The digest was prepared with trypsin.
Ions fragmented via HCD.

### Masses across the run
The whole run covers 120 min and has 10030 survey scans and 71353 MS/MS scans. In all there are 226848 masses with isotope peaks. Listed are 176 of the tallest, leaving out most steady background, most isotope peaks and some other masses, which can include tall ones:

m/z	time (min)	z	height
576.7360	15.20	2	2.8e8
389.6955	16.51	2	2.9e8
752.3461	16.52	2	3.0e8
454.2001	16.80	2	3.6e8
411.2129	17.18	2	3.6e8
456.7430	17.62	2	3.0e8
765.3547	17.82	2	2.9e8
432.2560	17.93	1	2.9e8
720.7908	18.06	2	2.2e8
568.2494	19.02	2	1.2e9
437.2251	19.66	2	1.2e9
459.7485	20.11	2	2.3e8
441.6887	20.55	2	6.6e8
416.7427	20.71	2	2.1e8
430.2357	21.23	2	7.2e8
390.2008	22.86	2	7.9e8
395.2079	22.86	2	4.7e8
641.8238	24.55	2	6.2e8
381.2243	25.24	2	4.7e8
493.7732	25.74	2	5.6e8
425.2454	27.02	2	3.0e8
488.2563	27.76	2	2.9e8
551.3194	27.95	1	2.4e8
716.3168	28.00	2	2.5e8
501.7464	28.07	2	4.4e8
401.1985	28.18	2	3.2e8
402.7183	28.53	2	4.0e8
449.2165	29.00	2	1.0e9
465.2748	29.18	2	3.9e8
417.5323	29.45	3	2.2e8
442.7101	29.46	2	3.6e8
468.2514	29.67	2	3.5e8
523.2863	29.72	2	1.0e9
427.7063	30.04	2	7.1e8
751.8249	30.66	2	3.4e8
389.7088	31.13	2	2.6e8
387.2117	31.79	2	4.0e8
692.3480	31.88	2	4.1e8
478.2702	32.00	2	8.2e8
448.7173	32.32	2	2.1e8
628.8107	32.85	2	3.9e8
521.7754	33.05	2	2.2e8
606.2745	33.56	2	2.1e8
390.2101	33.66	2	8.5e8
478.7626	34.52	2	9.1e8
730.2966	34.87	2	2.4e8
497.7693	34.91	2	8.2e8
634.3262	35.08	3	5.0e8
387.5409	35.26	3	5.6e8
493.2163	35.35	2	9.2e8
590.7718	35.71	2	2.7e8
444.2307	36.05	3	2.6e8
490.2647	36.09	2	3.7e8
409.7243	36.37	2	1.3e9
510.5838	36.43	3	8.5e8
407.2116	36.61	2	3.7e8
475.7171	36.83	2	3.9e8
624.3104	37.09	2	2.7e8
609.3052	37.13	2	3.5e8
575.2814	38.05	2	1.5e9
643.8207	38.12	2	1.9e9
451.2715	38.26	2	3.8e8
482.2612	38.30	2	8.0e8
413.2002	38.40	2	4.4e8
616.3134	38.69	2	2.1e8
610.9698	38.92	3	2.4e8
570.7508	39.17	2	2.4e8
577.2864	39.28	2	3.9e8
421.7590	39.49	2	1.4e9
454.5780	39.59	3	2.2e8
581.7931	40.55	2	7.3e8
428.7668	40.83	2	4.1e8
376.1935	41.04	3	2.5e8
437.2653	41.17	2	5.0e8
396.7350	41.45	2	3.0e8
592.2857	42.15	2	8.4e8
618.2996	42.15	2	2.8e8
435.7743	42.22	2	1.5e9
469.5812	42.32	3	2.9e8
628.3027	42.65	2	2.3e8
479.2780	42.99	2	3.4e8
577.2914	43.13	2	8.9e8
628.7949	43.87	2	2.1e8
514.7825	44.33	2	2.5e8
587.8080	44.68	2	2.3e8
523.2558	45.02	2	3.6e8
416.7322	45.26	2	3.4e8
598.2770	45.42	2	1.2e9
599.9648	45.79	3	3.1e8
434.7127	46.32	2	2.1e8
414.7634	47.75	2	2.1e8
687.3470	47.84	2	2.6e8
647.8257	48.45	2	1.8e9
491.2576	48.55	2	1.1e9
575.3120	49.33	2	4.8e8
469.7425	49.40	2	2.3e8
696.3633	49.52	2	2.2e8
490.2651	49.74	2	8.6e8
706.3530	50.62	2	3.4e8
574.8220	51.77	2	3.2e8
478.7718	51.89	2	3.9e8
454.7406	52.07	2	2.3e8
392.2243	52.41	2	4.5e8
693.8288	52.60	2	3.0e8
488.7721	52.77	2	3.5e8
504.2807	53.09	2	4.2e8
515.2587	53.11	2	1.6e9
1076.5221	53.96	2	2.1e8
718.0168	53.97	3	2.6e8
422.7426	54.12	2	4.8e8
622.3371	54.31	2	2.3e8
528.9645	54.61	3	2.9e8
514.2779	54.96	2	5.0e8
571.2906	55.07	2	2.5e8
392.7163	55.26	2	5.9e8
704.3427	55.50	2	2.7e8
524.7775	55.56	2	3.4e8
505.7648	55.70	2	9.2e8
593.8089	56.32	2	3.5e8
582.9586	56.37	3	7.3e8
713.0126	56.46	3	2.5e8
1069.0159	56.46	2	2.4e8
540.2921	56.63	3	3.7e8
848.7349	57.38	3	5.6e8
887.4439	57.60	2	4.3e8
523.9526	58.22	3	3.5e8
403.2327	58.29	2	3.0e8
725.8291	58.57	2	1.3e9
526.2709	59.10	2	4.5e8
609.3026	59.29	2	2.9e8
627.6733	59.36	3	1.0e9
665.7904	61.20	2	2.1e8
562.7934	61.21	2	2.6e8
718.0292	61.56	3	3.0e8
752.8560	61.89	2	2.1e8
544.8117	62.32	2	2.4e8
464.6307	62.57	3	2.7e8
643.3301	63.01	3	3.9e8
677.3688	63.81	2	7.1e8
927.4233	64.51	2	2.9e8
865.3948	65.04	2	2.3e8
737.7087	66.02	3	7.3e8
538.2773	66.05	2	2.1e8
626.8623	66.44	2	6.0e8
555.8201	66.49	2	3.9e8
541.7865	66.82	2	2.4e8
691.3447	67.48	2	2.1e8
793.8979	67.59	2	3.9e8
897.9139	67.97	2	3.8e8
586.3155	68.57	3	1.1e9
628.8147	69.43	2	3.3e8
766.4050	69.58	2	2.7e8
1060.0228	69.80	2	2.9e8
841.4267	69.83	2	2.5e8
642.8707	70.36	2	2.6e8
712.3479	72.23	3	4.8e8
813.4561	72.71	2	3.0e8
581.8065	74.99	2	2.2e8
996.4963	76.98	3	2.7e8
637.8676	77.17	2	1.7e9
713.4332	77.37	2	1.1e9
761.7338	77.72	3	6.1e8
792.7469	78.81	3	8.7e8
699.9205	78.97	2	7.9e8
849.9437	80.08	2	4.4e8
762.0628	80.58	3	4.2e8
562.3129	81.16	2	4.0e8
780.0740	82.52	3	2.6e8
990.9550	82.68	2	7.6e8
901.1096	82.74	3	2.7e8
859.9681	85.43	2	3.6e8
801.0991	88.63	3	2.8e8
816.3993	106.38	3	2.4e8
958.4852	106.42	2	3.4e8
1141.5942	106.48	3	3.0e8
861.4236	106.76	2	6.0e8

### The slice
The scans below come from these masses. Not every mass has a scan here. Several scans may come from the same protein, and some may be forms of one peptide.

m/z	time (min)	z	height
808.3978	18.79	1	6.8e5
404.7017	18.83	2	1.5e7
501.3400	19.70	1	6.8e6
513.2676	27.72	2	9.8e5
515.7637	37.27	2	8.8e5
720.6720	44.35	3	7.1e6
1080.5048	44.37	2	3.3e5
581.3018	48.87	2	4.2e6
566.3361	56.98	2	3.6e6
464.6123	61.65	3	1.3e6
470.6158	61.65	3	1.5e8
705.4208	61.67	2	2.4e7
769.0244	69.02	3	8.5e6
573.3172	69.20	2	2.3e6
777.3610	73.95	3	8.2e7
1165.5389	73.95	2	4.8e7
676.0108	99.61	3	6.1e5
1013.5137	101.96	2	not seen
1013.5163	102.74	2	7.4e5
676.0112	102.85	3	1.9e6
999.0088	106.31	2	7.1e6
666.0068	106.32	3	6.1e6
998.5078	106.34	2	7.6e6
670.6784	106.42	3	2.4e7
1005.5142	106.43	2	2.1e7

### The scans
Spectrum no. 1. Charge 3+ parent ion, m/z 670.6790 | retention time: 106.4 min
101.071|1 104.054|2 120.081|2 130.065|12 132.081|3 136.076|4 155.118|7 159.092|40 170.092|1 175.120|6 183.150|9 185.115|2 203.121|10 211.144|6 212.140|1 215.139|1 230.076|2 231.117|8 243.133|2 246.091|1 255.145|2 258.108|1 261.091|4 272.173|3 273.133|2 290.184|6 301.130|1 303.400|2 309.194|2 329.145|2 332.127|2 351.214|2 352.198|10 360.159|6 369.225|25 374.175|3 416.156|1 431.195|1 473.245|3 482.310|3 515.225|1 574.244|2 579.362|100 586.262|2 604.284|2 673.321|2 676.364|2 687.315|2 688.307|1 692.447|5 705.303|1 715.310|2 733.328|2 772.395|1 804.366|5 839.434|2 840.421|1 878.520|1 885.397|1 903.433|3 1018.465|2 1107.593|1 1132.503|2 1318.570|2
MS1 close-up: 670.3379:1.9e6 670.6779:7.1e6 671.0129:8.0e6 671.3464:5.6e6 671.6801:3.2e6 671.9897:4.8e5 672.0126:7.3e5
Interpretation: unknown

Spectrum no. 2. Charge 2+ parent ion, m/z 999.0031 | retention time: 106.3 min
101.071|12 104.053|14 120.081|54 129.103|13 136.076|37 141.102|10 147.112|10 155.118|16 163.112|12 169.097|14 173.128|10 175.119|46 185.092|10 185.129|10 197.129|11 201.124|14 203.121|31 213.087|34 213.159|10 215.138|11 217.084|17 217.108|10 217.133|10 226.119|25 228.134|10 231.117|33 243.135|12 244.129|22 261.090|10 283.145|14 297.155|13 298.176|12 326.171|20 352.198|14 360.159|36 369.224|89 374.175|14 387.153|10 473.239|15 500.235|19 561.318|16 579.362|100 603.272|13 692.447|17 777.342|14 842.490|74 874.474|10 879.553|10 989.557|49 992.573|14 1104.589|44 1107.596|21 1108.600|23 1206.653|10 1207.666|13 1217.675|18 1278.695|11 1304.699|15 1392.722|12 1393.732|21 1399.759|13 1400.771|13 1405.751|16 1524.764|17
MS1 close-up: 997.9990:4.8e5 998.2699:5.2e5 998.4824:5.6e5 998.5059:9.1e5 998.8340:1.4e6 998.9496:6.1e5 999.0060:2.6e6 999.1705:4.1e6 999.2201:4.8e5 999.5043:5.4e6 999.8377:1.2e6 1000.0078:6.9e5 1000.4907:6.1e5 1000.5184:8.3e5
Interpretation: no reliable match

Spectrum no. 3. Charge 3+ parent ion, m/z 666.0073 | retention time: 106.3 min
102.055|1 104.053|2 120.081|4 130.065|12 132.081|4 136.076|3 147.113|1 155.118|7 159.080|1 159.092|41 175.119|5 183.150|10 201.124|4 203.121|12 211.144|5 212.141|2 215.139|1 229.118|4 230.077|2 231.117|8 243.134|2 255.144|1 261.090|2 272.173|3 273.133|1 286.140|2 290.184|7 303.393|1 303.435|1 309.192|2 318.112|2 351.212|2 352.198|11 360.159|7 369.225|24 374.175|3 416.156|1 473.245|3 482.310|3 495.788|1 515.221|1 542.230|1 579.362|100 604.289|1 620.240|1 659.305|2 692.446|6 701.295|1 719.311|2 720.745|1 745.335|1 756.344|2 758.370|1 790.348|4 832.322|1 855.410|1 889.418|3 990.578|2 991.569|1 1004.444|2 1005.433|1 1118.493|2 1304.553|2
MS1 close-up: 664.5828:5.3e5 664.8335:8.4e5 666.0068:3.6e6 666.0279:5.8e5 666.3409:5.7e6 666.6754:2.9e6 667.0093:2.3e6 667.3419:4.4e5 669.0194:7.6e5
Interpretation: VMELMDAVDNWIPLPPR
Match probability: 99%
Interpreted peaks:
102.055|1 [immonium E] 104.053|2 [immonium M] 120.081|4 [n/a] 130.065|12 [n/a] 132.081|4 [n/a] 136.076|3 [n/a] 147.113|1 [n/a] 155.118|7 [n/a] 159.080|1 [n/a] 159.092|41 [immonium W] 175.119|5 [y1] 183.150|10 [internal IP-CO] 201.124|4 [n/a] 203.121|12 [a2] 211.144|5 [internal IP] 212.141|2 [n/a] 215.139|1 [internal EL-CO] 229.118|4 [n/a] 230.077|2 [internal DN] 231.117|8 [b2] 243.134|2 [internal EL] 255.144|1 [y2-NH3] 261.090|2 [internal ME] 272.173|3 [y2] 273.133|1 [n/a] 286.140|2 [internal DAV] 290.184|7 [y5 2+] 303.393|1 [n/a] 303.435|1 [n/a] 309.192|2 [n/a] 318.112|2 [internal MDA] 351.212|2 [y3-H2O] 352.198|11 [y3-NH3] 360.159|7 [b3] 369.225|24 [y3] 374.175|3 [internal MEL] 416.156|1 [internal DNW] 473.245|3 [b4] 482.310|3 [y4] 495.788|1 [n/a] 515.221|1 [n/a] 542.230|1 [n/a] 579.362|100 [y5] 604.289|1 [b5] 620.240|1 [n/a] 659.305|2 [n/a] 692.446|6 [y6] 701.295|1 [b6-H2O] 719.311|2 [b6] 720.745|1 [n/a] 745.335|1 [n/a] 756.344|2 [n/a] 758.370|1 [n/a] 790.348|4 [b7] 832.322|1 [n/a] 855.410|1 [n/a] 889.418|3 [b8] 990.578|2 [n/a] 991.569|1 [n/a] 1004.444|2 [b9] 1005.433|1 [n/a] 1118.493|2 [b10] 1304.553|2 [n/a]

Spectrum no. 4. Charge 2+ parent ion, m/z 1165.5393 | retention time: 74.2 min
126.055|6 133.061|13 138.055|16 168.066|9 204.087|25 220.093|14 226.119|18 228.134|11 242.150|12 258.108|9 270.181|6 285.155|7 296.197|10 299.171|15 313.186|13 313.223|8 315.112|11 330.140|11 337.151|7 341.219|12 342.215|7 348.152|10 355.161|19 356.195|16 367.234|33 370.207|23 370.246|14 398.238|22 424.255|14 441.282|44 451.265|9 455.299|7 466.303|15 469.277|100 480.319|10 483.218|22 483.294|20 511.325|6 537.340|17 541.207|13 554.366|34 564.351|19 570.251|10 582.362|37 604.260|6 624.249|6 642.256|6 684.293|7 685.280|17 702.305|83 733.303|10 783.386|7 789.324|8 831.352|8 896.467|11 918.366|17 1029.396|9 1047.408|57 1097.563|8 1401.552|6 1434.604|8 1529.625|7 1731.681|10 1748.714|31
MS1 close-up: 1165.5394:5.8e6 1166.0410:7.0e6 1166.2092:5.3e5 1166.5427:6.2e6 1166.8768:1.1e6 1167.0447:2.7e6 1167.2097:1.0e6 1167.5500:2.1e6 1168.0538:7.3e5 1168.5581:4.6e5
Interpretation: GALGVAIPGC[Carbamidomethyl]PETFEEPQEQSN
Match probability: 99%
Interpreted peaks:
126.055|6 [n/a] 133.061|13 [y1] 138.055|16 [n/a] 168.066|9 [n/a] 204.087|25 [n/a] 220.093|14 [y2] 226.119|18 [internal PQ] 228.134|11 [internal GVA] 242.150|12 [b3] 258.108|9 [internal QE] 270.181|6 [internal LGV] 285.155|7 [n/a] 296.197|10 [n/a] 299.171|15 [b4] 313.186|13 [n/a] 313.223|8 [n/a] 315.112|11 [internal PGC[Carbamidomethyl]] 330.140|11 [y3-H2O] 337.151|7 [internal EPQ-H2O] 341.219|12 [internal ALGV] 342.215|7 [n/a] 348.152|10 [y3] 355.161|19 [internal EPQ] 356.195|16 [n/a] 367.234|33 [n/a] 370.207|23 [n/a] 370.246|14 [a5] 398.238|22 [b5] 424.255|14 [n/a] 441.282|44 [a6] 451.265|9 [b6-H2O] 455.299|7 [n/a] 466.303|15 [n/a] 469.277|100 [b6] 480.319|10 [n/a] 483.218|22 [internal PQEQ] 483.294|20 [n/a] 511.325|6 [n/a] 537.340|17 [n/a] 541.207|13 [internal PGC[Carbamidomethyl]PE] 554.366|34 [a7] 564.351|19 [b7-H2O] 570.251|10 [internal PQEQS] 582.362|37 [b7] 604.260|6 [internal PETFE] 624.249|6 [n/a] 642.256|6 [internal PGC[Carbamidomethyl]PET] 684.293|7 [y6-H2O] 685.280|17 [y6-NH3] 702.305|83 [y6] 733.303|10 [internal PETFEE] 783.386|7 [n/a] 789.324|8 [n/a] 831.352|8 [y7] 896.467|11 [b10] 918.366|17 [n/a] 1029.396|9 [n/a] 1047.408|57 [n/a] 1097.563|8 [n/a] 1401.552|6 [n/a] 1434.604|8 [y12] 1529.625|7 [n/a] 1731.681|10 [y15-NH3] 1748.714|31 [y15]

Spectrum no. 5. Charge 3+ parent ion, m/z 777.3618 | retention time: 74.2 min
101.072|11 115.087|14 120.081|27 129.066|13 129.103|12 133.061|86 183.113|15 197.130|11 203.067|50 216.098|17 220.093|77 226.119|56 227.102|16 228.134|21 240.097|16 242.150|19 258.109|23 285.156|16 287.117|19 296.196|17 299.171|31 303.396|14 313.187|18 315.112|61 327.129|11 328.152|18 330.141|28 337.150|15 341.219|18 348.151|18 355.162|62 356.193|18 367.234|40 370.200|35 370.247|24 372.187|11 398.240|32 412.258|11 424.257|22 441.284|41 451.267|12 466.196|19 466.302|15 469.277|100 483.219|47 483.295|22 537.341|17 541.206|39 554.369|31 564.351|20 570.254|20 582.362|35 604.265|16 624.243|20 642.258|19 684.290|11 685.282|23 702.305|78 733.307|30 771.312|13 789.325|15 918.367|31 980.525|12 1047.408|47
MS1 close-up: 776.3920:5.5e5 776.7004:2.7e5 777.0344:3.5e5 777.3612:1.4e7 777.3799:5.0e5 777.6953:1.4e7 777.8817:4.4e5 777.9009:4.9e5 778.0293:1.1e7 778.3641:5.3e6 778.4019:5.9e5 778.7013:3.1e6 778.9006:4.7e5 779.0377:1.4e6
Same neutral mass as scan 4, in a different charge state and at about the same time. Recurring here: that scan's b4, b5, b6, b7, y1, y2, y3 and y6.
Interpretation: GALGVAIPGC[Carbamidomethyl]PETFEEPQEQSN
Match probability: 90%
Interpreted peaks:
101.072|11 [a2] 115.087|14 [n/a] 120.081|27 [immonium F] 129.066|13 [b2] 129.103|12 [n/a] 133.061|86 [y1] 183.113|15 [n/a] 197.130|11 [n/a] 203.067|50 [y2-NH3] 216.098|17 [n/a] 220.093|77 [y2] 226.119|56 [n/a] 227.102|16 [n/a] 228.134|21 [internal GVA] 240.097|16 [n/a] 242.150|19 [b3] 258.109|23 [n/a] 285.156|16 [n/a] 287.117|19 [n/a] 296.196|17 [n/a] 299.171|31 [b4] 303.396|14 [n/a] 313.187|18 [n/a] 315.112|61 [internal PGC[Carbamidomethyl]] 327.129|11 [n/a] 328.152|18 [internal PET] 330.141|28 [y3-H2O] 337.150|15 [internal EPQ-H2O] 341.219|18 [internal ALGV] 348.151|18 [y3] 355.162|62 [internal EPQ] 356.193|18 [n/a] 367.234|40 [n/a] 370.200|35 [n/a] 370.247|24 [a5] 372.187|11 [n/a] 398.240|32 [b5] 412.258|11 [n/a] 424.257|22 [n/a] 441.284|41 [a6] 451.267|12 [b6-H2O] 466.196|19 [n/a] 466.302|15 [n/a] 469.277|100 [b6] 483.219|47 [internal PQEQ] 483.295|22 [n/a] 537.341|17 [n/a] 541.206|39 [internal PGC[Carbamidomethyl]PE] 554.369|31 [a7] 564.351|20 [b7-H2O] 570.254|20 [internal PQEQS] 582.362|35 [b7] 604.265|16 [internal PETFE] 624.243|20 [n/a] 642.258|19 [internal PGC[Carbamidomethyl]PET] 684.290|11 [y6-H2O] 685.282|23 [y6-NH3] 702.305|78 [y6] 733.307|30 [internal PETFEE] 771.312|13 [n/a] 789.325|15 [n/a] 918.367|31 [n/a] 980.525|12 [n/a] 1047.408|47 [n/a]

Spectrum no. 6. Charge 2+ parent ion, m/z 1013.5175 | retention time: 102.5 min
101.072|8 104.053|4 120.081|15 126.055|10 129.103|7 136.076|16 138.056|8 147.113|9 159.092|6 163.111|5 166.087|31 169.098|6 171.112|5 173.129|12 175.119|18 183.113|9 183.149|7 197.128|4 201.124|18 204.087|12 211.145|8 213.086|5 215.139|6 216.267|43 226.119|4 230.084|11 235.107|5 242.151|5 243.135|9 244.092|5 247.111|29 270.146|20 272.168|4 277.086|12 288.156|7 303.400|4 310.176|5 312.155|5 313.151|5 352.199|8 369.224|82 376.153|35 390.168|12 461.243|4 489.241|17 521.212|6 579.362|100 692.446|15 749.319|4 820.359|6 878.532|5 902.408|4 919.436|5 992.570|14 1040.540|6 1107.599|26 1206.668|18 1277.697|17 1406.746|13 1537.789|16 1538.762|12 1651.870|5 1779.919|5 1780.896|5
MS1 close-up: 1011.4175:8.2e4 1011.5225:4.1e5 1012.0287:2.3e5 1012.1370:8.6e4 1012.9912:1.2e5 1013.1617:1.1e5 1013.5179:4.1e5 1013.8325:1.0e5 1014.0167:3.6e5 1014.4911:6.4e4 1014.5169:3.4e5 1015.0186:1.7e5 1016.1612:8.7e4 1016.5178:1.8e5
Interpretation: none found

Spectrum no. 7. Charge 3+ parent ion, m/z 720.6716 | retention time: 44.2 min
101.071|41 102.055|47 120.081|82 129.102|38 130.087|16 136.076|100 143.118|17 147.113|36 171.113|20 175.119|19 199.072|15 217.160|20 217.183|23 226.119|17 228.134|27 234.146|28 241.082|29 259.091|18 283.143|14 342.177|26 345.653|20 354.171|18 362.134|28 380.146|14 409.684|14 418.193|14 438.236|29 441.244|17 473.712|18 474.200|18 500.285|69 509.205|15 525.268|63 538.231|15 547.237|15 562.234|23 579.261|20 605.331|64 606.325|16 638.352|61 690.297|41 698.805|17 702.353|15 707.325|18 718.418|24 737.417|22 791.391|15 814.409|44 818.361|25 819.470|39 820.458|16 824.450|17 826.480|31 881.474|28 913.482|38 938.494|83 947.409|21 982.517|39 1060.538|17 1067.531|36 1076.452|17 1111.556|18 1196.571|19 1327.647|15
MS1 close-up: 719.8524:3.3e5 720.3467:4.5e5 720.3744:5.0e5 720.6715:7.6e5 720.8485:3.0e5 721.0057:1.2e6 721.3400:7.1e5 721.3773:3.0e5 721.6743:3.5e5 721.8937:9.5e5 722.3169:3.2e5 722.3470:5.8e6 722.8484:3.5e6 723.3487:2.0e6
Interpretation: QGQHQQQEEEGGSVLSGFSK
Match probability: 99%
Interpreted peaks:
101.071|41 [a1] 102.055|47 [immonium E] 120.081|82 [immonium F] 129.102|38 [y1-H2O] 130.087|16 [y1-NH3] 136.076|100 [n/a] 143.118|17 [n/a] 147.113|36 [y1] 171.113|20 [n/a] 175.119|19 [n/a] 199.072|15 [n/a] 217.160|20 [n/a] 217.183|23 [n/a] 226.119|17 [n/a] 228.134|27 [n/a] 234.146|28 [y2] 241.082|29 [internal EE-H2O] 259.091|18 [internal EE] 283.143|14 [n/a] 342.177|26 [n/a] 345.653|20 [b6-NH3 2+] 354.171|18 [b6 2+] 362.134|28 [n/a] 380.146|14 [n/a] 409.684|14 [b7-NH3 2+] 418.193|14 [b7 2+] 438.236|29 [y4] 441.244|17 [y9 2+] 473.712|18 [b8-H2O 2+] 474.200|18 [b8-NH3 2+] 500.285|69 [n/a] 509.205|15 [n/a] 525.268|63 [y5] 538.231|15 [b9-H2O 2+] 547.237|15 [b9 2+] 562.234|23 [b5-NH3] 579.261|20 [b5] 605.331|64 [n/a] 606.325|16 [n/a] 638.352|61 [y6] 690.297|41 [b6-NH3] 698.805|17 [n/a] 702.353|15 [n/a] 707.325|18 [b6] 718.418|24 [n/a] 737.417|22 [y7] 791.391|15 [n/a] 814.409|44 [n/a] 818.361|25 [b15 2+] 819.470|39 [n/a] 820.458|16 [n/a] 824.450|17 [y8] 826.480|31 [n/a] 881.474|28 [y9] 913.482|38 [n/a] 938.494|83 [y10] 947.409|21 [b8-NH3] 982.517|39 [n/a] 1060.538|17 [n/a] 1067.531|36 [y11] 1076.452|17 [b9-NH3] 1111.556|18 [n/a] 1196.571|19 [y12] 1327.647|15 [n/a]

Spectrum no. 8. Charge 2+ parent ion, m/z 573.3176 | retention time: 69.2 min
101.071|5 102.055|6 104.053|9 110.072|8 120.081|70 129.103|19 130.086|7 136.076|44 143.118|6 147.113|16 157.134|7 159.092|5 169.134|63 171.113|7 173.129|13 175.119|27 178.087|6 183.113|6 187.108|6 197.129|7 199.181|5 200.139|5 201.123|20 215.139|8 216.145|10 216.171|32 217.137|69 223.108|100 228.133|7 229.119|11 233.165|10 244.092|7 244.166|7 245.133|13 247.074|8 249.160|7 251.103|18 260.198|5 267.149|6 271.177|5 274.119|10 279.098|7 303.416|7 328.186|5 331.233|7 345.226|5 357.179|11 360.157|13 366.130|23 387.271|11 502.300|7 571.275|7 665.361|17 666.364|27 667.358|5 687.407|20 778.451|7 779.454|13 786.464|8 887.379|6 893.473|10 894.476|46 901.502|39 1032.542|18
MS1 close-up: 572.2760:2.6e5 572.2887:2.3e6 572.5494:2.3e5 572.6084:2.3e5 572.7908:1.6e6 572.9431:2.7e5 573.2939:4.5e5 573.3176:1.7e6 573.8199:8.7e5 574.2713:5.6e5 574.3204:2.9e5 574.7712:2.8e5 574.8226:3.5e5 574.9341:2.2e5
Interpretation: IMDVINELAK
Match probability: 99%
Interpreted peaks:
101.071|5 [n/a] 102.055|6 [immonium E] 104.053|9 [immonium M] 110.072|8 [n/a] 120.081|70 [n/a] 129.103|19 [y1-H2O] 130.086|7 [y1-NH3] 136.076|44 [n/a] 143.118|6 [n/a] 147.113|16 [y1] 157.134|7 [n/a] 159.092|5 [n/a] 169.134|63 [n/a] 171.113|7 [n/a] 173.129|13 [n/a] 175.119|27 [n/a] 178.087|6 [n/a] 183.113|6 [n/a] 187.108|6 [n/a] 197.129|7 [n/a] 199.181|5 [n/a] 200.139|5 [y2-H2O] 201.123|20 [y2-NH3] 215.139|8 [n/a] 216.145|10 [n/a] 216.171|32 [n/a] 217.137|69 [a2] 223.108|100 [n/a] 228.133|7 [n/a] 229.119|11 [n/a] 233.165|10 [n/a] 244.092|7 [n/a] 244.166|7 [n/a] 245.133|13 [b2] 247.074|8 [n/a] 249.160|7 [n/a] 251.103|18 [n/a] 260.198|5 [n/a] 267.149|6 [n/a] 271.177|5 [n/a] 274.119|10 [n/a] 279.098|7 [n/a] 303.416|7 [n/a] 328.186|5 [internal DVI] 331.233|7 [y3] 345.226|5 [n/a] 357.179|11 [internal INE] 360.157|13 [b3] 366.130|23 [n/a] 387.271|11 [n/a] 502.300|7 [n/a] 571.275|7 [n/a] 665.361|17 [n/a] 666.364|27 [n/a] 667.358|5 [n/a] 687.407|20 [y6] 778.451|7 [n/a] 779.454|13 [n/a] 786.464|8 [y7] 887.379|6 [n/a] 893.473|10 [n/a] 894.476|46 [n/a] 901.502|39 [y8] 1032.542|18 [y9]

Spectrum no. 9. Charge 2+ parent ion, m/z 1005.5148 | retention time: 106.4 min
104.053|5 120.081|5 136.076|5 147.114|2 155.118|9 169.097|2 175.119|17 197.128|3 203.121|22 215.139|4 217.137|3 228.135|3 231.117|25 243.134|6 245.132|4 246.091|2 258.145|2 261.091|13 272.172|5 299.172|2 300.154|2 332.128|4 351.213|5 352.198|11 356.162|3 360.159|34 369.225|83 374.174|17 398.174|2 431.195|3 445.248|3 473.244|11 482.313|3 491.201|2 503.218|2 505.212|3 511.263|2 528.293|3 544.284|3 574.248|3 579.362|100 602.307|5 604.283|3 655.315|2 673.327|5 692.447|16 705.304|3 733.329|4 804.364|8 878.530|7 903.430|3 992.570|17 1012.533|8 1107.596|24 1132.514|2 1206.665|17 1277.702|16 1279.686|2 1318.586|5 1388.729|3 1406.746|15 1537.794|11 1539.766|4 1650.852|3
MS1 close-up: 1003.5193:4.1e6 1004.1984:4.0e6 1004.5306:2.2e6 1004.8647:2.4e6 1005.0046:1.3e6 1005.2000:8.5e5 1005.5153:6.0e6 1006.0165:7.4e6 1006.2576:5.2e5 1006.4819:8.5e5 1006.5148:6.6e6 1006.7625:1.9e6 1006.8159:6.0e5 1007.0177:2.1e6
Interpretation: no peptide assigned

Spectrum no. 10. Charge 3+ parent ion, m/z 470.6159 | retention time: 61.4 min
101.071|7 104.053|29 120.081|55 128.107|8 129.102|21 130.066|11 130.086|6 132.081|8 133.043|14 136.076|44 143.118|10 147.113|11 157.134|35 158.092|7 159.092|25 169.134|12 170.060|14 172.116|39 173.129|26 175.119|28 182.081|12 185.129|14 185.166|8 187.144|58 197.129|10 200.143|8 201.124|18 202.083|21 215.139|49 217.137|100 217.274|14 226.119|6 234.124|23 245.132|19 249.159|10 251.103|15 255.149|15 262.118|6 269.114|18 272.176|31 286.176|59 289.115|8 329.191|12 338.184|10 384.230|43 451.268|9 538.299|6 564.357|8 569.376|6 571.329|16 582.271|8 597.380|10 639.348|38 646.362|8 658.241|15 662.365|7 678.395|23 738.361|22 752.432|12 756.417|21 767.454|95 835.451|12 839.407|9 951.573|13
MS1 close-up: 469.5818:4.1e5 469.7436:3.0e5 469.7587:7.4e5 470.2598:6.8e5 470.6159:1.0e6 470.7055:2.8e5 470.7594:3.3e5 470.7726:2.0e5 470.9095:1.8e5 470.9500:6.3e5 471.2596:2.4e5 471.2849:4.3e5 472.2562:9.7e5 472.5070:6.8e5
Interpretation: MITLAIPVNKPGR
Match probability: 99%
Interpreted peaks:
101.071|7 [n/a] 104.053|29 [immonium M] 120.081|55 [n/a] 128.107|8 [n/a] 129.102|21 [n/a] 130.066|11 [n/a] 130.086|6 [n/a] 132.081|8 [n/a] 133.043|14 [n/a] 136.076|44 [n/a] 143.118|10 [n/a] 147.113|11 [n/a] 157.134|35 [n/a] 158.092|7 [y1-NH3] 159.092|25 [n/a] 169.134|12 [n/a] 170.060|14 [n/a] 172.116|39 [n/a] 173.129|26 [n/a] 175.119|28 [y1] 182.081|12 [n/a] 185.129|14 [n/a] 185.166|8 [n/a] 187.144|58 [n/a] 197.129|10 [n/a] 200.143|8 [n/a] 201.124|18 [n/a] 202.083|21 [n/a] 215.139|49 [n/a] 217.137|100 [a2] 217.274|14 [n/a] 226.119|6 [n/a] 234.124|23 [n/a] 245.132|19 [b2] 249.159|10 [n/a] 251.103|15 [n/a] 255.149|15 [n/a] 262.118|6 [n/a] 269.114|18 [n/a] 272.176|31 [n/a] 286.176|59 [internal TLA] 289.115|8 [n/a] 329.191|12 [y3] 338.184|10 [n/a] 384.230|43 [y7 2+] 451.268|9 [n/a] 538.299|6 [n/a] 564.357|8 [n/a] 569.376|6 [n/a] 571.329|16 [y5] 582.271|8 [n/a] 597.380|10 [n/a] 639.348|38 [n/a] 646.362|8 [n/a] 658.241|15 [n/a] 662.365|7 [n/a] 678.395|23 [n/a] 738.361|22 [n/a] 752.432|12 [n/a] 756.417|21 [n/a] 767.454|95 [y7] 835.451|12 [n/a] 839.407|9 [n/a] 951.573|13 [y9]

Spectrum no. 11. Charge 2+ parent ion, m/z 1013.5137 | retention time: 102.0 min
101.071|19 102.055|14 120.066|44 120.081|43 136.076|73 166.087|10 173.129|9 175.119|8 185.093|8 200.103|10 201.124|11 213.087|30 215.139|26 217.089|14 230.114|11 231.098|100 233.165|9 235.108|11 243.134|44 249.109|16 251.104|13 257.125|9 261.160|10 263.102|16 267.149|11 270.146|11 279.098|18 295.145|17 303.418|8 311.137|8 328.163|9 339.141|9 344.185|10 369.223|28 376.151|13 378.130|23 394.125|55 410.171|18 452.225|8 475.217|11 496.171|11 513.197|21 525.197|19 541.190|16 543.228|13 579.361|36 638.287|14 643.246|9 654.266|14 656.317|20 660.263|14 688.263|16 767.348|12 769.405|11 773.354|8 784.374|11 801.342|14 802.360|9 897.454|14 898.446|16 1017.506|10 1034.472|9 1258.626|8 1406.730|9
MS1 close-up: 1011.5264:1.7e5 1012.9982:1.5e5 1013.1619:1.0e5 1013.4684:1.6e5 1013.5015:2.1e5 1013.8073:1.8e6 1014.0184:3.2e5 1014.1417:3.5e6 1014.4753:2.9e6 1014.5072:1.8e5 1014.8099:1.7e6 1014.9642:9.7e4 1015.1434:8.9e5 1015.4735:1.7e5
Interpretation: no peptide assigned

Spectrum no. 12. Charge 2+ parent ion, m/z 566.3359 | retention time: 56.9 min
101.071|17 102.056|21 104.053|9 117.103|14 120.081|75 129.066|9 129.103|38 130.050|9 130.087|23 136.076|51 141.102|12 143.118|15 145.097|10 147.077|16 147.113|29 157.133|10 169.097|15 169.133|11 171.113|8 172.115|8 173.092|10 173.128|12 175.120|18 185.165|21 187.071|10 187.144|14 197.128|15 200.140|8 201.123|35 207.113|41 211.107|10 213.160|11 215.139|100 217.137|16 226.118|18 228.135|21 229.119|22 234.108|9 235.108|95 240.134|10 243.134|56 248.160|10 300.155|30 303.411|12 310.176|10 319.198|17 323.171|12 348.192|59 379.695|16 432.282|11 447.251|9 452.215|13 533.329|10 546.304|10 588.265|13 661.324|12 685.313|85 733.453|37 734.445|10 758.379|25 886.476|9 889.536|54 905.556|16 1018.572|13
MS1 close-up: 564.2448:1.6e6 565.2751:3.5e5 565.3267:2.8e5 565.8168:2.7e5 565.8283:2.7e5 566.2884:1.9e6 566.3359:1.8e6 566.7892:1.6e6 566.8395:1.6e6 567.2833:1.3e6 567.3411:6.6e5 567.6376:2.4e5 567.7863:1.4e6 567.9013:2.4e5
Interpretation: LEGVSLTIATK
Match probability: 99%
Interpreted peaks:
101.071|17 [n/a] 102.056|21 [immonium E] 104.053|9 [n/a] 117.103|14 [n/a] 120.081|75 [n/a] 129.066|9 [n/a] 129.103|38 [y1-H2O] 130.050|9 [n/a] 130.087|23 [y1-NH3] 136.076|51 [n/a] 141.102|12 [n/a] 143.118|15 [n/a] 145.097|10 [n/a] 147.077|16 [n/a] 147.113|29 [y1] 157.133|10 [n/a] 169.097|15 [n/a] 169.133|11 [n/a] 171.113|8 [n/a] 172.115|8 [n/a] 173.092|10 [n/a] 173.128|12 [n/a] 175.120|18 [n/a] 185.165|21 [n/a] 187.071|10 [n/a] 187.144|14 [n/a] 197.128|15 [n/a] 200.140|8 [n/a] 201.123|35 [n/a] 207.113|41 [n/a] 211.107|10 [n/a] 213.160|11 [n/a] 215.139|100 [a2] 217.137|16 [n/a] 226.118|18 [n/a] 228.135|21 [n/a] 229.119|22 [n/a] 234.108|9 [n/a] 235.108|95 [n/a] 240.134|10 [n/a] 243.134|56 [b2] 248.160|10 [y2] 300.155|30 [b3] 303.411|12 [n/a] 310.176|10 [n/a] 319.198|17 [y3] 323.171|12 [n/a] 348.192|59 [n/a] 379.695|16 [n/a] 432.282|11 [y4] 447.251|9 [n/a] 452.215|13 [n/a] 533.329|10 [y5] 546.304|10 [n/a] 588.265|13 [n/a] 661.324|12 [n/a] 685.313|85 [n/a] 733.453|37 [y7] 734.445|10 [n/a] 758.379|25 [n/a] 886.476|9 [n/a] 889.536|54 [y9] 905.556|16 [n/a] 1018.572|13 [y10]

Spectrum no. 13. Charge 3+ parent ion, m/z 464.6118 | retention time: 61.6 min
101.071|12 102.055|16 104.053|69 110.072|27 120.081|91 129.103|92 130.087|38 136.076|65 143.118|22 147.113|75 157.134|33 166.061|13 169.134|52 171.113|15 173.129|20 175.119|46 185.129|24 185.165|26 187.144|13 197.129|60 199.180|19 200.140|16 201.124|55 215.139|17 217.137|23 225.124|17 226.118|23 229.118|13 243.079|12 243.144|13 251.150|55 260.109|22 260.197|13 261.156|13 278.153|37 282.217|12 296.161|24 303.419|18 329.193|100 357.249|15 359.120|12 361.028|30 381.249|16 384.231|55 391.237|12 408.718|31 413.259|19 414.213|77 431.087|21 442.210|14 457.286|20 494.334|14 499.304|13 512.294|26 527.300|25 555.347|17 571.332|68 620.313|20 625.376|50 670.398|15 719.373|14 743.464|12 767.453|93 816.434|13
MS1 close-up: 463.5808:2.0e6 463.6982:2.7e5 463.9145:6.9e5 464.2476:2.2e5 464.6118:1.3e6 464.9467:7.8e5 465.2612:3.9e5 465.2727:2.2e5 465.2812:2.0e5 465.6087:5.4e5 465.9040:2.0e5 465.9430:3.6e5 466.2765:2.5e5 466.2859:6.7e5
Compared with scan 10, the neutral mass is about 18.01 Da lighter. Shared peaks include scan 10's y1, y3, y5, y7 and y7 2+.
Interpretation: MIT[Dehydrated]LAIPVNKPGR
Match probability: 80%
Interpreted peaks:
101.071|12 [n/a] 102.055|16 [n/a] 104.053|69 [immonium M] 110.072|27 [n/a] 120.081|91 [n/a] 129.103|92 [n/a] 130.087|38 [n/a] 136.076|65 [n/a] 143.118|22 [n/a] 147.113|75 [n/a] 157.134|33 [n/a] 166.061|13 [n/a] 169.134|52 [n/a] 171.113|15 [n/a] 173.129|20 [n/a] 175.119|46 [y1] 185.129|24 [n/a] 185.165|26 [n/a] 187.144|13 [n/a] 197.129|60 [n/a] 199.180|19 [n/a] 200.140|16 [n/a] 201.124|55 [n/a] 215.139|17 [n/a] 217.137|23 [a2] 225.124|17 [n/a] 226.118|23 [n/a] 229.118|13 [n/a] 243.079|12 [n/a] 243.144|13 [n/a] 251.150|55 [n/a] 260.109|22 [n/a] 260.197|13 [n/a] 261.156|13 [n/a] 278.153|37 [n/a] 282.217|12 [n/a] 296.161|24 [n/a] 303.419|18 [n/a] 329.193|100 [y3] 357.249|15 [n/a] 359.120|12 [n/a] 361.028|30 [n/a] 381.249|16 [internal IT[Dehydrated]LA] 384.231|55 [y7 2+] 391.237|12 [n/a] 408.718|31 [n/a] 413.259|19 [n/a] 414.213|77 [n/a] 431.087|21 [n/a] 442.210|14 [n/a] 457.286|20 [y4] 494.334|14 [n/a] 499.304|13 [n/a] 512.294|26 [b5] 527.300|25 [n/a] 555.347|17 [n/a] 571.332|68 [y5] 620.313|20 [n/a] 625.376|50 [b6] 670.398|15 [y6] 719.373|14 [n/a] 743.464|12 [n/a] 767.453|93 [y7] 816.434|13 [n/a]

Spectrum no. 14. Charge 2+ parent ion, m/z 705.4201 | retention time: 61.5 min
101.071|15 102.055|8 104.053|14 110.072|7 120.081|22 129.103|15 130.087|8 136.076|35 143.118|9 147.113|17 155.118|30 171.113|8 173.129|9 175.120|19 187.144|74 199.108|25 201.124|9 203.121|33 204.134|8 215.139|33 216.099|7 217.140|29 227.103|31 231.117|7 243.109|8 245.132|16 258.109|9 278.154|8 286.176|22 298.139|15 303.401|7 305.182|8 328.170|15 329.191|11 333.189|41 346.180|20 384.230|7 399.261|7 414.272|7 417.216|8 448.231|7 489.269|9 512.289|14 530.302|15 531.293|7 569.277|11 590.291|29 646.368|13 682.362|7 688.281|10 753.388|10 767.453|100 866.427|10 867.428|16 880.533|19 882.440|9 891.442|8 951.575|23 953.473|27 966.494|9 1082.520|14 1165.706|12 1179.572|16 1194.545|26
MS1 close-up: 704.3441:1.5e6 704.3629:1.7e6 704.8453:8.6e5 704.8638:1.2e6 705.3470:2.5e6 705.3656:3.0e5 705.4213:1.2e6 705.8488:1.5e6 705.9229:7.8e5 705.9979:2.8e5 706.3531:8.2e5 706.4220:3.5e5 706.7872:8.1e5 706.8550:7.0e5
The same neutral mass as scan 10, in a different charge state and at about the same time. Recurring here: that scan's b2, y1, y3, y7, y7 2+ and y9.
Interpretation: MITLAIPVNKPGR
Match probability: 99%
Interpreted peaks:
101.071|15 [n/a] 102.055|8 [n/a] 104.053|14 [immonium M] 110.072|7 [n/a] 120.081|22 [n/a] 129.103|15 [n/a] 130.087|8 [n/a] 136.076|35 [n/a] 143.118|9 [n/a] 147.113|17 [n/a] 155.118|30 [n/a] 171.113|8 [n/a] 173.129|9 [n/a] 175.120|19 [y1] 187.144|74 [n/a] 199.108|25 [n/a] 201.124|9 [n/a] 203.121|33 [n/a] 204.134|8 [n/a] 215.139|33 [n/a] 216.099|7 [n/a] 217.140|29 [a2] 227.103|31 [n/a] 231.117|7 [n/a] 243.109|8 [n/a] 245.132|16 [b2] 258.109|9 [n/a] 278.154|8 [n/a] 286.176|22 [internal TLA] 298.139|15 [n/a] 303.401|7 [n/a] 305.182|8 [n/a] 328.170|15 [b3-H2O] 329.191|11 [y3] 333.189|41 [n/a] 346.180|20 [b3] 384.230|7 [y7 2+] 399.261|7 [internal ITLA] 414.272|7 [n/a] 417.216|8 [n/a] 448.231|7 [n/a] 489.269|9 [n/a] 512.289|14 [b5-H2O] 530.302|15 [b5] 531.293|7 [n/a] 569.277|11 [n/a] 590.291|29 [n/a] 646.368|13 [n/a] 682.362|7 [n/a] 688.281|10 [n/a] 753.388|10 [n/a] 767.453|100 [y7] 866.427|10 [n/a] 867.428|16 [n/a] 880.533|19 [y8] 882.440|9 [n/a] 891.442|8 [n/a] 951.575|23 [y9] 953.473|27 [n/a] 966.494|9 [n/a] 1082.520|14 [n/a] 1165.706|12 [y11] 1179.572|16 [n/a] 1194.545|26 [n/a]

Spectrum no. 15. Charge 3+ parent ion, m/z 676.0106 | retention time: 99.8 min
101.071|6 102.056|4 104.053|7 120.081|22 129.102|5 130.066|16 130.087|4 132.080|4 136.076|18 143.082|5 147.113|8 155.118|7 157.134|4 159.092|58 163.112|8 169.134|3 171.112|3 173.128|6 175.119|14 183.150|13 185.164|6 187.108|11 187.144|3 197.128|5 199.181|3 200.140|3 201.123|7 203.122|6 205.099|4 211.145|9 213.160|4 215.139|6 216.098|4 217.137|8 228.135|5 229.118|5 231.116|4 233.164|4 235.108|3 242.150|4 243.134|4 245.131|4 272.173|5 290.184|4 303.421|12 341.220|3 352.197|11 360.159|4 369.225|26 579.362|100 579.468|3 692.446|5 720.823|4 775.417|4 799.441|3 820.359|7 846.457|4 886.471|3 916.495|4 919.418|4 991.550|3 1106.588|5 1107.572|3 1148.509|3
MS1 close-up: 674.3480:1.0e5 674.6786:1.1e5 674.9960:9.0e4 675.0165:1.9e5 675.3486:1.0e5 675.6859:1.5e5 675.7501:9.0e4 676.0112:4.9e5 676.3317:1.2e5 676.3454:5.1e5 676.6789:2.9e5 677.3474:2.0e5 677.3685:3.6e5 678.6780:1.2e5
Interpretation: no confident match

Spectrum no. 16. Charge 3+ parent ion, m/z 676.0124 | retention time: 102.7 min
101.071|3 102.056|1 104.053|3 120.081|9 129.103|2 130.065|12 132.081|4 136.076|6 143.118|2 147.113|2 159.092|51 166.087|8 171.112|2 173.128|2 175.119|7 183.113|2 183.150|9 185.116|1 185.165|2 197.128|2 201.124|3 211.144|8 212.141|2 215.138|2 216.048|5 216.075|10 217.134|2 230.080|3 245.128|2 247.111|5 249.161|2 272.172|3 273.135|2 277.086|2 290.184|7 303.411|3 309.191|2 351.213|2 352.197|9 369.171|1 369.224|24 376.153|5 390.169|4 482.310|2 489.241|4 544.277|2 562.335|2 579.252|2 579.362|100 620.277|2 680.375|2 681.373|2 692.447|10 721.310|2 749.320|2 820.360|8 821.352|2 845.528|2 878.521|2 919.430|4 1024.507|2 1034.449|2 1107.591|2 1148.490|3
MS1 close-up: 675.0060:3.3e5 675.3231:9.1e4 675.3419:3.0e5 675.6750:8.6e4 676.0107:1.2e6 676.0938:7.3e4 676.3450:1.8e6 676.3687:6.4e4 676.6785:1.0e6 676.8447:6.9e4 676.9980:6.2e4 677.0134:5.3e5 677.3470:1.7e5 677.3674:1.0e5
Interpretation: unknown

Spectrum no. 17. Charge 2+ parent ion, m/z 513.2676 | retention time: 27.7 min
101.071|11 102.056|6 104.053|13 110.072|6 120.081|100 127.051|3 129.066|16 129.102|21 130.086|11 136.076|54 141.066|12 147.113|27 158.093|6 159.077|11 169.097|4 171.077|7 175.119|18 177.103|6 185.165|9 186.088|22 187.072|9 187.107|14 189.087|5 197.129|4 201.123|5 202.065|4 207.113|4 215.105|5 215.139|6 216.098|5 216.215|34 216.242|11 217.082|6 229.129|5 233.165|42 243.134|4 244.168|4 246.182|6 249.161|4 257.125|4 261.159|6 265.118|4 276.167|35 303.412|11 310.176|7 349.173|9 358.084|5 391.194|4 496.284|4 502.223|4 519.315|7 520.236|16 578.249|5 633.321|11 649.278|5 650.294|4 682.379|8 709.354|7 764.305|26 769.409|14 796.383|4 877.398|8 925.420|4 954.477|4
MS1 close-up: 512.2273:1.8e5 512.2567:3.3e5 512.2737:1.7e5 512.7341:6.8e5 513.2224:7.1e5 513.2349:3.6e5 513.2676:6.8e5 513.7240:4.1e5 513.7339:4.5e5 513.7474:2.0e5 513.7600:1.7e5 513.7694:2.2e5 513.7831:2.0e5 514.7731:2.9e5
Interpretation: AGGASYSSVVK
Match probability: 99%
Interpreted peaks:
101.071|11 [a2] 102.056|6 [n/a] 104.053|13 [n/a] 110.072|6 [n/a] 120.081|100 [n/a] 127.051|3 [n/a] 129.066|16 [b2] 129.102|21 [y1-H2O] 130.086|11 [y1-NH3] 136.076|54 [immonium Y] 141.066|12 [n/a] 147.113|27 [y1] 158.093|6 [a3] 159.077|11 [n/a] 169.097|4 [n/a] 171.077|7 [n/a] 175.119|18 [n/a] 177.103|6 [n/a] 185.165|9 [n/a] 186.088|22 [b3] 187.072|9 [n/a] 187.107|14 [n/a] 189.087|5 [n/a] 197.129|4 [n/a] 201.123|5 [n/a] 202.065|4 [n/a] 207.113|4 [n/a] 215.105|5 [n/a] 215.139|6 [n/a] 216.098|5 [internal GAS] 216.215|34 [n/a] 216.242|11 [n/a] 217.082|6 [n/a] 229.129|5 [a4] 233.165|42 [n/a] 243.134|4 [n/a] 244.168|4 [n/a] 246.182|6 [y2] 249.161|4 [n/a] 257.125|4 [b4] 261.159|6 [n/a] 265.118|4 [n/a] 276.167|35 [n/a] 303.412|11 [n/a] 310.176|7 [n/a] 349.173|9 [n/a] 358.084|5 [n/a] 391.194|4 [n/a] 496.284|4 [n/a] 502.223|4 [n/a] 519.315|7 [y5] 520.236|16 [n/a] 578.249|5 [n/a] 633.321|11 [n/a] 649.278|5 [n/a] 650.294|4 [n/a] 682.379|8 [y6] 709.354|7 [n/a] 764.305|26 [n/a] 769.409|14 [y7] 796.383|4 [n/a] 877.398|8 [n/a] 925.420|4 [n/a] 954.477|4 [n/a]

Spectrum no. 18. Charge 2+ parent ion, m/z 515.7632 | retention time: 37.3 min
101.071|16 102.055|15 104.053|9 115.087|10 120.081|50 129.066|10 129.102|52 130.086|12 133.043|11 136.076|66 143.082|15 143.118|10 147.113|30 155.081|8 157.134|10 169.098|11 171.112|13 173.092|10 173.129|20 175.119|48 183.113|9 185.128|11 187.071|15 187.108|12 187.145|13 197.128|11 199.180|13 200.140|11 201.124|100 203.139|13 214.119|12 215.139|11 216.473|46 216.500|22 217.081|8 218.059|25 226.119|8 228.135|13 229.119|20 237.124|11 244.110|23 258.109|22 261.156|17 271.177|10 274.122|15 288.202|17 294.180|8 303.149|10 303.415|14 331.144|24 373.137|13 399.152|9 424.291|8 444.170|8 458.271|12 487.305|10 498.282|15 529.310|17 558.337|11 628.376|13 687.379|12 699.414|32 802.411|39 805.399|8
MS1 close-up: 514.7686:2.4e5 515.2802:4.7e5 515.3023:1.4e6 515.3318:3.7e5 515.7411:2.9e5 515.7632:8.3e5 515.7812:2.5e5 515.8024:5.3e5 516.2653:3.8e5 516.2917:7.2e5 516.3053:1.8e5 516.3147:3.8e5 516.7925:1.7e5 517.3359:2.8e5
Interpretation: DLDENGIVR
Match probability: 95%
Interpreted peaks:
101.071|16 [n/a] 102.055|15 [immonium E] 104.053|9 [n/a] 115.087|10 [n/a] 120.081|50 [n/a] 129.066|10 [n/a] 129.102|52 [n/a] 130.086|12 [n/a] 133.043|11 [n/a] 136.076|66 [n/a] 143.082|15 [n/a] 143.118|10 [n/a] 147.113|30 [n/a] 155.081|8 [n/a] 157.134|10 [n/a] 169.098|11 [n/a] 171.112|13 [n/a] 173.092|10 [n/a] 173.129|20 [n/a] 175.119|48 [y1] 183.113|9 [n/a] 185.128|11 [n/a] 187.071|15 [n/a] 187.108|12 [n/a] 187.145|13 [n/a] 197.128|11 [n/a] 199.180|13 [n/a] 200.140|11 [n/a] 201.124|100 [a2] 203.139|13 [n/a] 214.119|12 [n/a] 215.139|11 [n/a] 216.473|46 [n/a] 216.500|22 [n/a] 217.081|8 [n/a] 218.059|25 [n/a] 226.119|8 [n/a] 228.135|13 [n/a] 229.119|20 [b2] 237.124|11 [n/a] 244.110|23 [n/a] 258.109|22 [n/a] 261.156|17 [n/a] 271.177|10 [n/a] 274.122|15 [n/a] 288.202|17 [n/a] 294.180|8 [n/a] 303.149|10 [n/a] 303.415|14 [n/a] 331.144|24 [n/a] 373.137|13 [n/a] 399.152|9 [n/a] 424.291|8 [n/a] 444.170|8 [n/a] 458.271|12 [n/a] 487.305|10 [n/a] 498.282|15 [n/a] 529.310|17 [n/a] 558.337|11 [y5] 628.376|13 [n/a] 687.379|12 [y6] 699.414|32 [n/a] 802.411|39 [y7] 805.399|8 [n/a]

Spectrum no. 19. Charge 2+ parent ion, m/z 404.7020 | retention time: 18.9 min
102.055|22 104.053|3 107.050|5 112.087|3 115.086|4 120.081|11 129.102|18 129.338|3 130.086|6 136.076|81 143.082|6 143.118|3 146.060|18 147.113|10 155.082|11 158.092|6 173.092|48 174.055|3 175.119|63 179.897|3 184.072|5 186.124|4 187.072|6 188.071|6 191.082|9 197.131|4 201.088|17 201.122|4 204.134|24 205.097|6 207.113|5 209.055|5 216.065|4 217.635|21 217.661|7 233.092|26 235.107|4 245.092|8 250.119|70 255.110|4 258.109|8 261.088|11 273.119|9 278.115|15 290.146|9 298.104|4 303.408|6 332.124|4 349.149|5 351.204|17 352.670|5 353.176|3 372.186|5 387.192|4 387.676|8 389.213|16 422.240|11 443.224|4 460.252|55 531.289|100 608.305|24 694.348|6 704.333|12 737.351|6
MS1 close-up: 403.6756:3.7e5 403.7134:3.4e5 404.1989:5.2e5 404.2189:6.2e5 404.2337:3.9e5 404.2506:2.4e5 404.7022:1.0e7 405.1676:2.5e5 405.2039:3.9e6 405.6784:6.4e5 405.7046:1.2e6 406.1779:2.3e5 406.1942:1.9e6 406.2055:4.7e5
Interpretation: NYAAVDR
Match probability: 99%
Interpreted peaks:
102.055|22 [n/a] 104.053|3 [n/a] 107.050|5 [n/a] 112.087|3 [immonium R-NH3] 115.086|4 [internal AA-CO] 120.081|11 [n/a] 129.102|18 [n/a] 129.338|3 [n/a] 130.086|6 [n/a] 136.076|81 [immonium Y] 143.082|6 [internal AA] 143.118|3 [n/a] 146.060|18 [n/a] 147.113|10 [n/a] 155.082|11 [n/a] 158.092|6 [y1-NH3] 173.092|48 [n/a] 174.055|3 [n/a] 175.119|63 [y1] 179.897|3 [n/a] 184.072|5 [n/a] 186.124|4 [n/a] 187.072|6 [n/a] 188.071|6 [n/a] 191.082|9 [n/a] 197.131|4 [n/a] 201.088|17 [n/a] 201.122|4 [n/a] 204.134|24 [n/a] 205.097|6 [n/a] 207.113|5 [internal YA-CO] 209.055|5 [n/a] 216.065|4 [n/a] 217.635|21 [n/a] 217.661|7 [n/a] 233.092|26 [n/a] 235.107|4 [internal YA] 245.092|8 [n/a] 250.119|70 [a2] 255.110|4 [n/a] 258.109|8 [n/a] 261.088|11 [b2-NH3] 273.119|9 [y2-NH3] 278.115|15 [b2] 290.146|9 [y2] 298.104|4 [n/a] 303.408|6 [n/a] 332.124|4 [b3-NH3] 349.149|5 [b3] 351.204|17 [n/a] 352.670|5 [n/a] 353.176|3 [n/a] 372.186|5 [y3-NH3] 387.192|4 [n/a] 387.676|8 [n/a] 389.213|16 [y3] 422.240|11 [n/a] 443.224|4 [y4-NH3] 460.252|55 [y4] 531.289|100 [y5] 608.305|24 [n/a] 694.348|6 [y6] 704.333|12 [n/a] 737.351|6 [n/a]

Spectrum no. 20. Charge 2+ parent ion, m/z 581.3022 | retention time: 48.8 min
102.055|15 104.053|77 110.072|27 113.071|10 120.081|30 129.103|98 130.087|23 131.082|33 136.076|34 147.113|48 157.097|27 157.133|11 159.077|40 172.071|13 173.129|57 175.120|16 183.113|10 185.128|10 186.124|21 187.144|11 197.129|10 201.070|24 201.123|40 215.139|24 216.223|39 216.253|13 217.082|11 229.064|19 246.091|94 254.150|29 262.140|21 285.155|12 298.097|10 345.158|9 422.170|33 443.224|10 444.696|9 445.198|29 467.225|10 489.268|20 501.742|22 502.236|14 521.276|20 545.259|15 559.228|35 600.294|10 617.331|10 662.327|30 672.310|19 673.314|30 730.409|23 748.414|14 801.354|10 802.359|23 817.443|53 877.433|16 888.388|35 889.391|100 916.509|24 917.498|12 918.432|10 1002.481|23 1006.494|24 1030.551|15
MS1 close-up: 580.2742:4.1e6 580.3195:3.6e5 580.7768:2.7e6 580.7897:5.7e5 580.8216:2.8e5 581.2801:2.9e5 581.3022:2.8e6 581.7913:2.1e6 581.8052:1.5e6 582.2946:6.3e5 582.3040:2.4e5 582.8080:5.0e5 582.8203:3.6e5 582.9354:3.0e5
Interpretation: MNVSLQNIDK
Match probability: 99%
Interpreted peaks:
102.055|15 [n/a] 104.053|77 [immonium M] 110.072|27 [n/a] 113.071|10 [n/a] 120.081|30 [n/a] 129.103|98 [y1-H2O] 130.087|23 [y1-NH3] 131.082|33 [n/a] 136.076|34 [n/a] 147.113|48 [y1] 157.097|27 [n/a] 157.133|11 [n/a] 159.077|40 [n/a] 172.071|13 [n/a] 173.129|57 [n/a] 175.120|16 [n/a] 183.113|10 [n/a] 185.128|10 [n/a] 186.124|21 [n/a] 187.144|11 [n/a] 197.129|10 [n/a] 201.070|24 [n/a] 201.123|40 [n/a] 215.139|24 [n/a] 216.223|39 [n/a] 216.253|13 [n/a] 217.082|11 [n/a] 229.064|19 [b2-NH3] 246.091|94 [b2] 254.150|29 [n/a] 262.140|21 [y2] 285.155|12 [n/a] 298.097|10 [n/a] 345.158|9 [b3] 422.170|33 [n/a] 443.224|10 [internal SLQN] 444.696|9 [n/a] 445.198|29 [n/a] 467.225|10 [n/a] 489.268|20 [y4] 501.742|22 [n/a] 502.236|14 [n/a] 521.276|20 [n/a] 545.259|15 [n/a] 559.228|35 [n/a] 600.294|10 [y5-NH3] 617.331|10 [y5] 662.327|30 [n/a] 672.310|19 [n/a] 673.314|30 [n/a] 730.409|23 [y6] 748.414|14 [n/a] 801.354|10 [n/a] 802.359|23 [n/a] 817.443|53 [y7] 877.433|16 [n/a] 888.388|35 [n/a] 889.391|100 [n/a] 916.509|24 [y8] 917.498|12 [n/a] 918.432|10 [n/a] 1002.481|23 [n/a] 1006.494|24 [n/a] 1030.551|15 [y9]

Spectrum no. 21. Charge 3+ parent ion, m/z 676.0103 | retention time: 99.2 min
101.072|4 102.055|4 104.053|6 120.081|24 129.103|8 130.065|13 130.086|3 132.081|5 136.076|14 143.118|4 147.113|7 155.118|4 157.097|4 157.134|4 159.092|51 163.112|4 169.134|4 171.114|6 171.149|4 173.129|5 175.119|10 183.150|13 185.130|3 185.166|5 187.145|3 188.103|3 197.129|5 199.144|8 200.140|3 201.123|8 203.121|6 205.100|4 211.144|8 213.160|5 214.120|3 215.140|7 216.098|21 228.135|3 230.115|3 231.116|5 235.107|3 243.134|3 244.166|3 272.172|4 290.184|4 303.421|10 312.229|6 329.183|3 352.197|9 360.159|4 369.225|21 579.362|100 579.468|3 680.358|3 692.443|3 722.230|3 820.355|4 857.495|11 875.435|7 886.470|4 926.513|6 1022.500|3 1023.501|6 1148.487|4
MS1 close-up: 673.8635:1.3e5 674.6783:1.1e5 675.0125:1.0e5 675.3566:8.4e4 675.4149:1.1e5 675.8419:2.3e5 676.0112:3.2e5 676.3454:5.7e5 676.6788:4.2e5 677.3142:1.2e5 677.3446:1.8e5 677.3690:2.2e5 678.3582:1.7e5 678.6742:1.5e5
Interpretation: no peptide assigned

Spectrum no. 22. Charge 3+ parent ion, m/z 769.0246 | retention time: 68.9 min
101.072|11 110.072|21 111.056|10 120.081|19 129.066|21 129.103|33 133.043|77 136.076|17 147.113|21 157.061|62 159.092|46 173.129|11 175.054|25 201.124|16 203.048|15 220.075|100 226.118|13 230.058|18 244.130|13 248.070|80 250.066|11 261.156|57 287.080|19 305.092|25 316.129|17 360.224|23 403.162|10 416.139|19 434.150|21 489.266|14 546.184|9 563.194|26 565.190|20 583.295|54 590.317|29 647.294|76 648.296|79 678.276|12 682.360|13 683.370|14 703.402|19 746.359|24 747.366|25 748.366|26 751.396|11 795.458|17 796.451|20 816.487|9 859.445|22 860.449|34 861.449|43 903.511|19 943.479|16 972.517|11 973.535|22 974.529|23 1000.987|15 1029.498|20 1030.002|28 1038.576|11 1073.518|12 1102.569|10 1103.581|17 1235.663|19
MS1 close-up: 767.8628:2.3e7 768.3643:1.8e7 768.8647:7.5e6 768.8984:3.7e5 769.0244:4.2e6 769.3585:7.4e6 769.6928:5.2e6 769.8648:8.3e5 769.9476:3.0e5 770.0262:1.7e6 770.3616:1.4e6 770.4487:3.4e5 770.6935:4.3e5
Interpretation: C[Carbamidomethyl]SGNGGGDVHQGFQSLLTEVNK as its M+1 isotope
Match probability: 90%
Protein: Serpin B6 (Serpinb6, Q60854, Mus musculus)
Interpreted peaks:
101.072|11 [immonium Q] 110.072|21 [immonium H] 111.056|10 [n/a] 120.081|19 [immonium F] 129.066|21 [n/a] 129.103|33 [y1-H2O] 133.043|77 [a1] 136.076|17 [n/a] 147.113|21 [y1] 157.061|62 [n/a] 159.092|46 [n/a] 173.129|11 [n/a] 175.054|25 [n/a] 201.124|16 [n/a] 203.048|15 [n/a] 220.075|100 [a2] 226.118|13 [n/a] 230.058|18 [b2-H2O] 244.130|13 [y2-NH3] 248.070|80 [b2] 250.066|11 [n/a] 261.156|57 [y2] 287.080|19 [b3-H2O] 305.092|25 [b3] 316.129|17 [n/a] 360.224|23 [y3] 403.162|10 [n/a] 416.139|19 [n/a] 434.150|21 [n/a] 489.266|14 [y4] 546.184|9 [n/a] 563.194|26 [n/a] 565.190|20 [n/a] 583.295|54 [n/a] 590.317|29 [y5] 647.294|76 [n/a] 648.296|79 [n/a] 678.276|12 [n/a] 682.360|13 [y12 2+] 683.370|14 [n/a] 703.402|19 [y6] 746.359|24 [n/a] 747.366|25 [n/a] 748.366|26 [n/a] 751.396|11 [n/a] 795.458|17 [n/a] 796.451|20 [n/a] 816.487|9 [y7] 859.445|22 [n/a] 860.449|34 [n/a] 861.449|43 [n/a] 903.511|19 [y8] 943.479|16 [y18 2+] 972.517|11 [n/a] 973.535|22 [n/a] 974.529|23 [n/a] 1000.987|15 [n/a] 1029.498|20 [n/a] 1030.002|28 [n/a] 1038.576|11 [n/a] 1073.518|12 [n/a] 1102.569|10 [n/a] 1103.581|17 [n/a] 1235.663|19 [y11]
Probable co-eluting peptide: C[Carbamidomethyl]SWEILVPNM[Oxidation]NR [z=2] - b3 434.150, b4 563.194, y5 647.294, y6 746.359, y7 859.445

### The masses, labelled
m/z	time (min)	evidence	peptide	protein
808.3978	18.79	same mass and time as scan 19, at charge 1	NYAAVDR	-
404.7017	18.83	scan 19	NYAAVDR	-
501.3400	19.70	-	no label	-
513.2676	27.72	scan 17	AGGASYSSVVK	-
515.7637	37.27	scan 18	DLDENGIVR	-
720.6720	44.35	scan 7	QGQHQQQEEEGGSVLSGFSK	-
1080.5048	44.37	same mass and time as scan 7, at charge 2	QGQHQQQEEEGGSVLSGFSK	-
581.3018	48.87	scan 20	MNVSLQNIDK	-
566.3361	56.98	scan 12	LEGVSLTIATK	-
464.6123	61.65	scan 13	MIT[Dehydrated]LAIPVNKPGR (uncertain)	-
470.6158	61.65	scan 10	MITLAIPVNKPGR	-
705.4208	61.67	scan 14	MITLAIPVNKPGR	-
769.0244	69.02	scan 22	C[Carbamidomethyl]SGNGGGDVHQGFQSLLTEVNK as its M+1 isotope	Serpinb6
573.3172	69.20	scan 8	IMDVINELAK	-
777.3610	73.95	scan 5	GALGVAIPGC[Carbamidomethyl]PETFEEPQEQSN	-
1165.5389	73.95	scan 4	GALGVAIPGC[Carbamidomethyl]PETFEEPQEQSN	-
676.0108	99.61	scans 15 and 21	no label	-
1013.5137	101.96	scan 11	no label	-
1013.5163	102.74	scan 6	no label	-
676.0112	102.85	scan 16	no label	-
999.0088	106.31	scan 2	no label	-
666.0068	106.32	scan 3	VMELMDAVDNWIPLPPR	-
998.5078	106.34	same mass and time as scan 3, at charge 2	VMELMDAVDNWIPLPPR	-
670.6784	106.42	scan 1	no label	-
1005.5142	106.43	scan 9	no label	-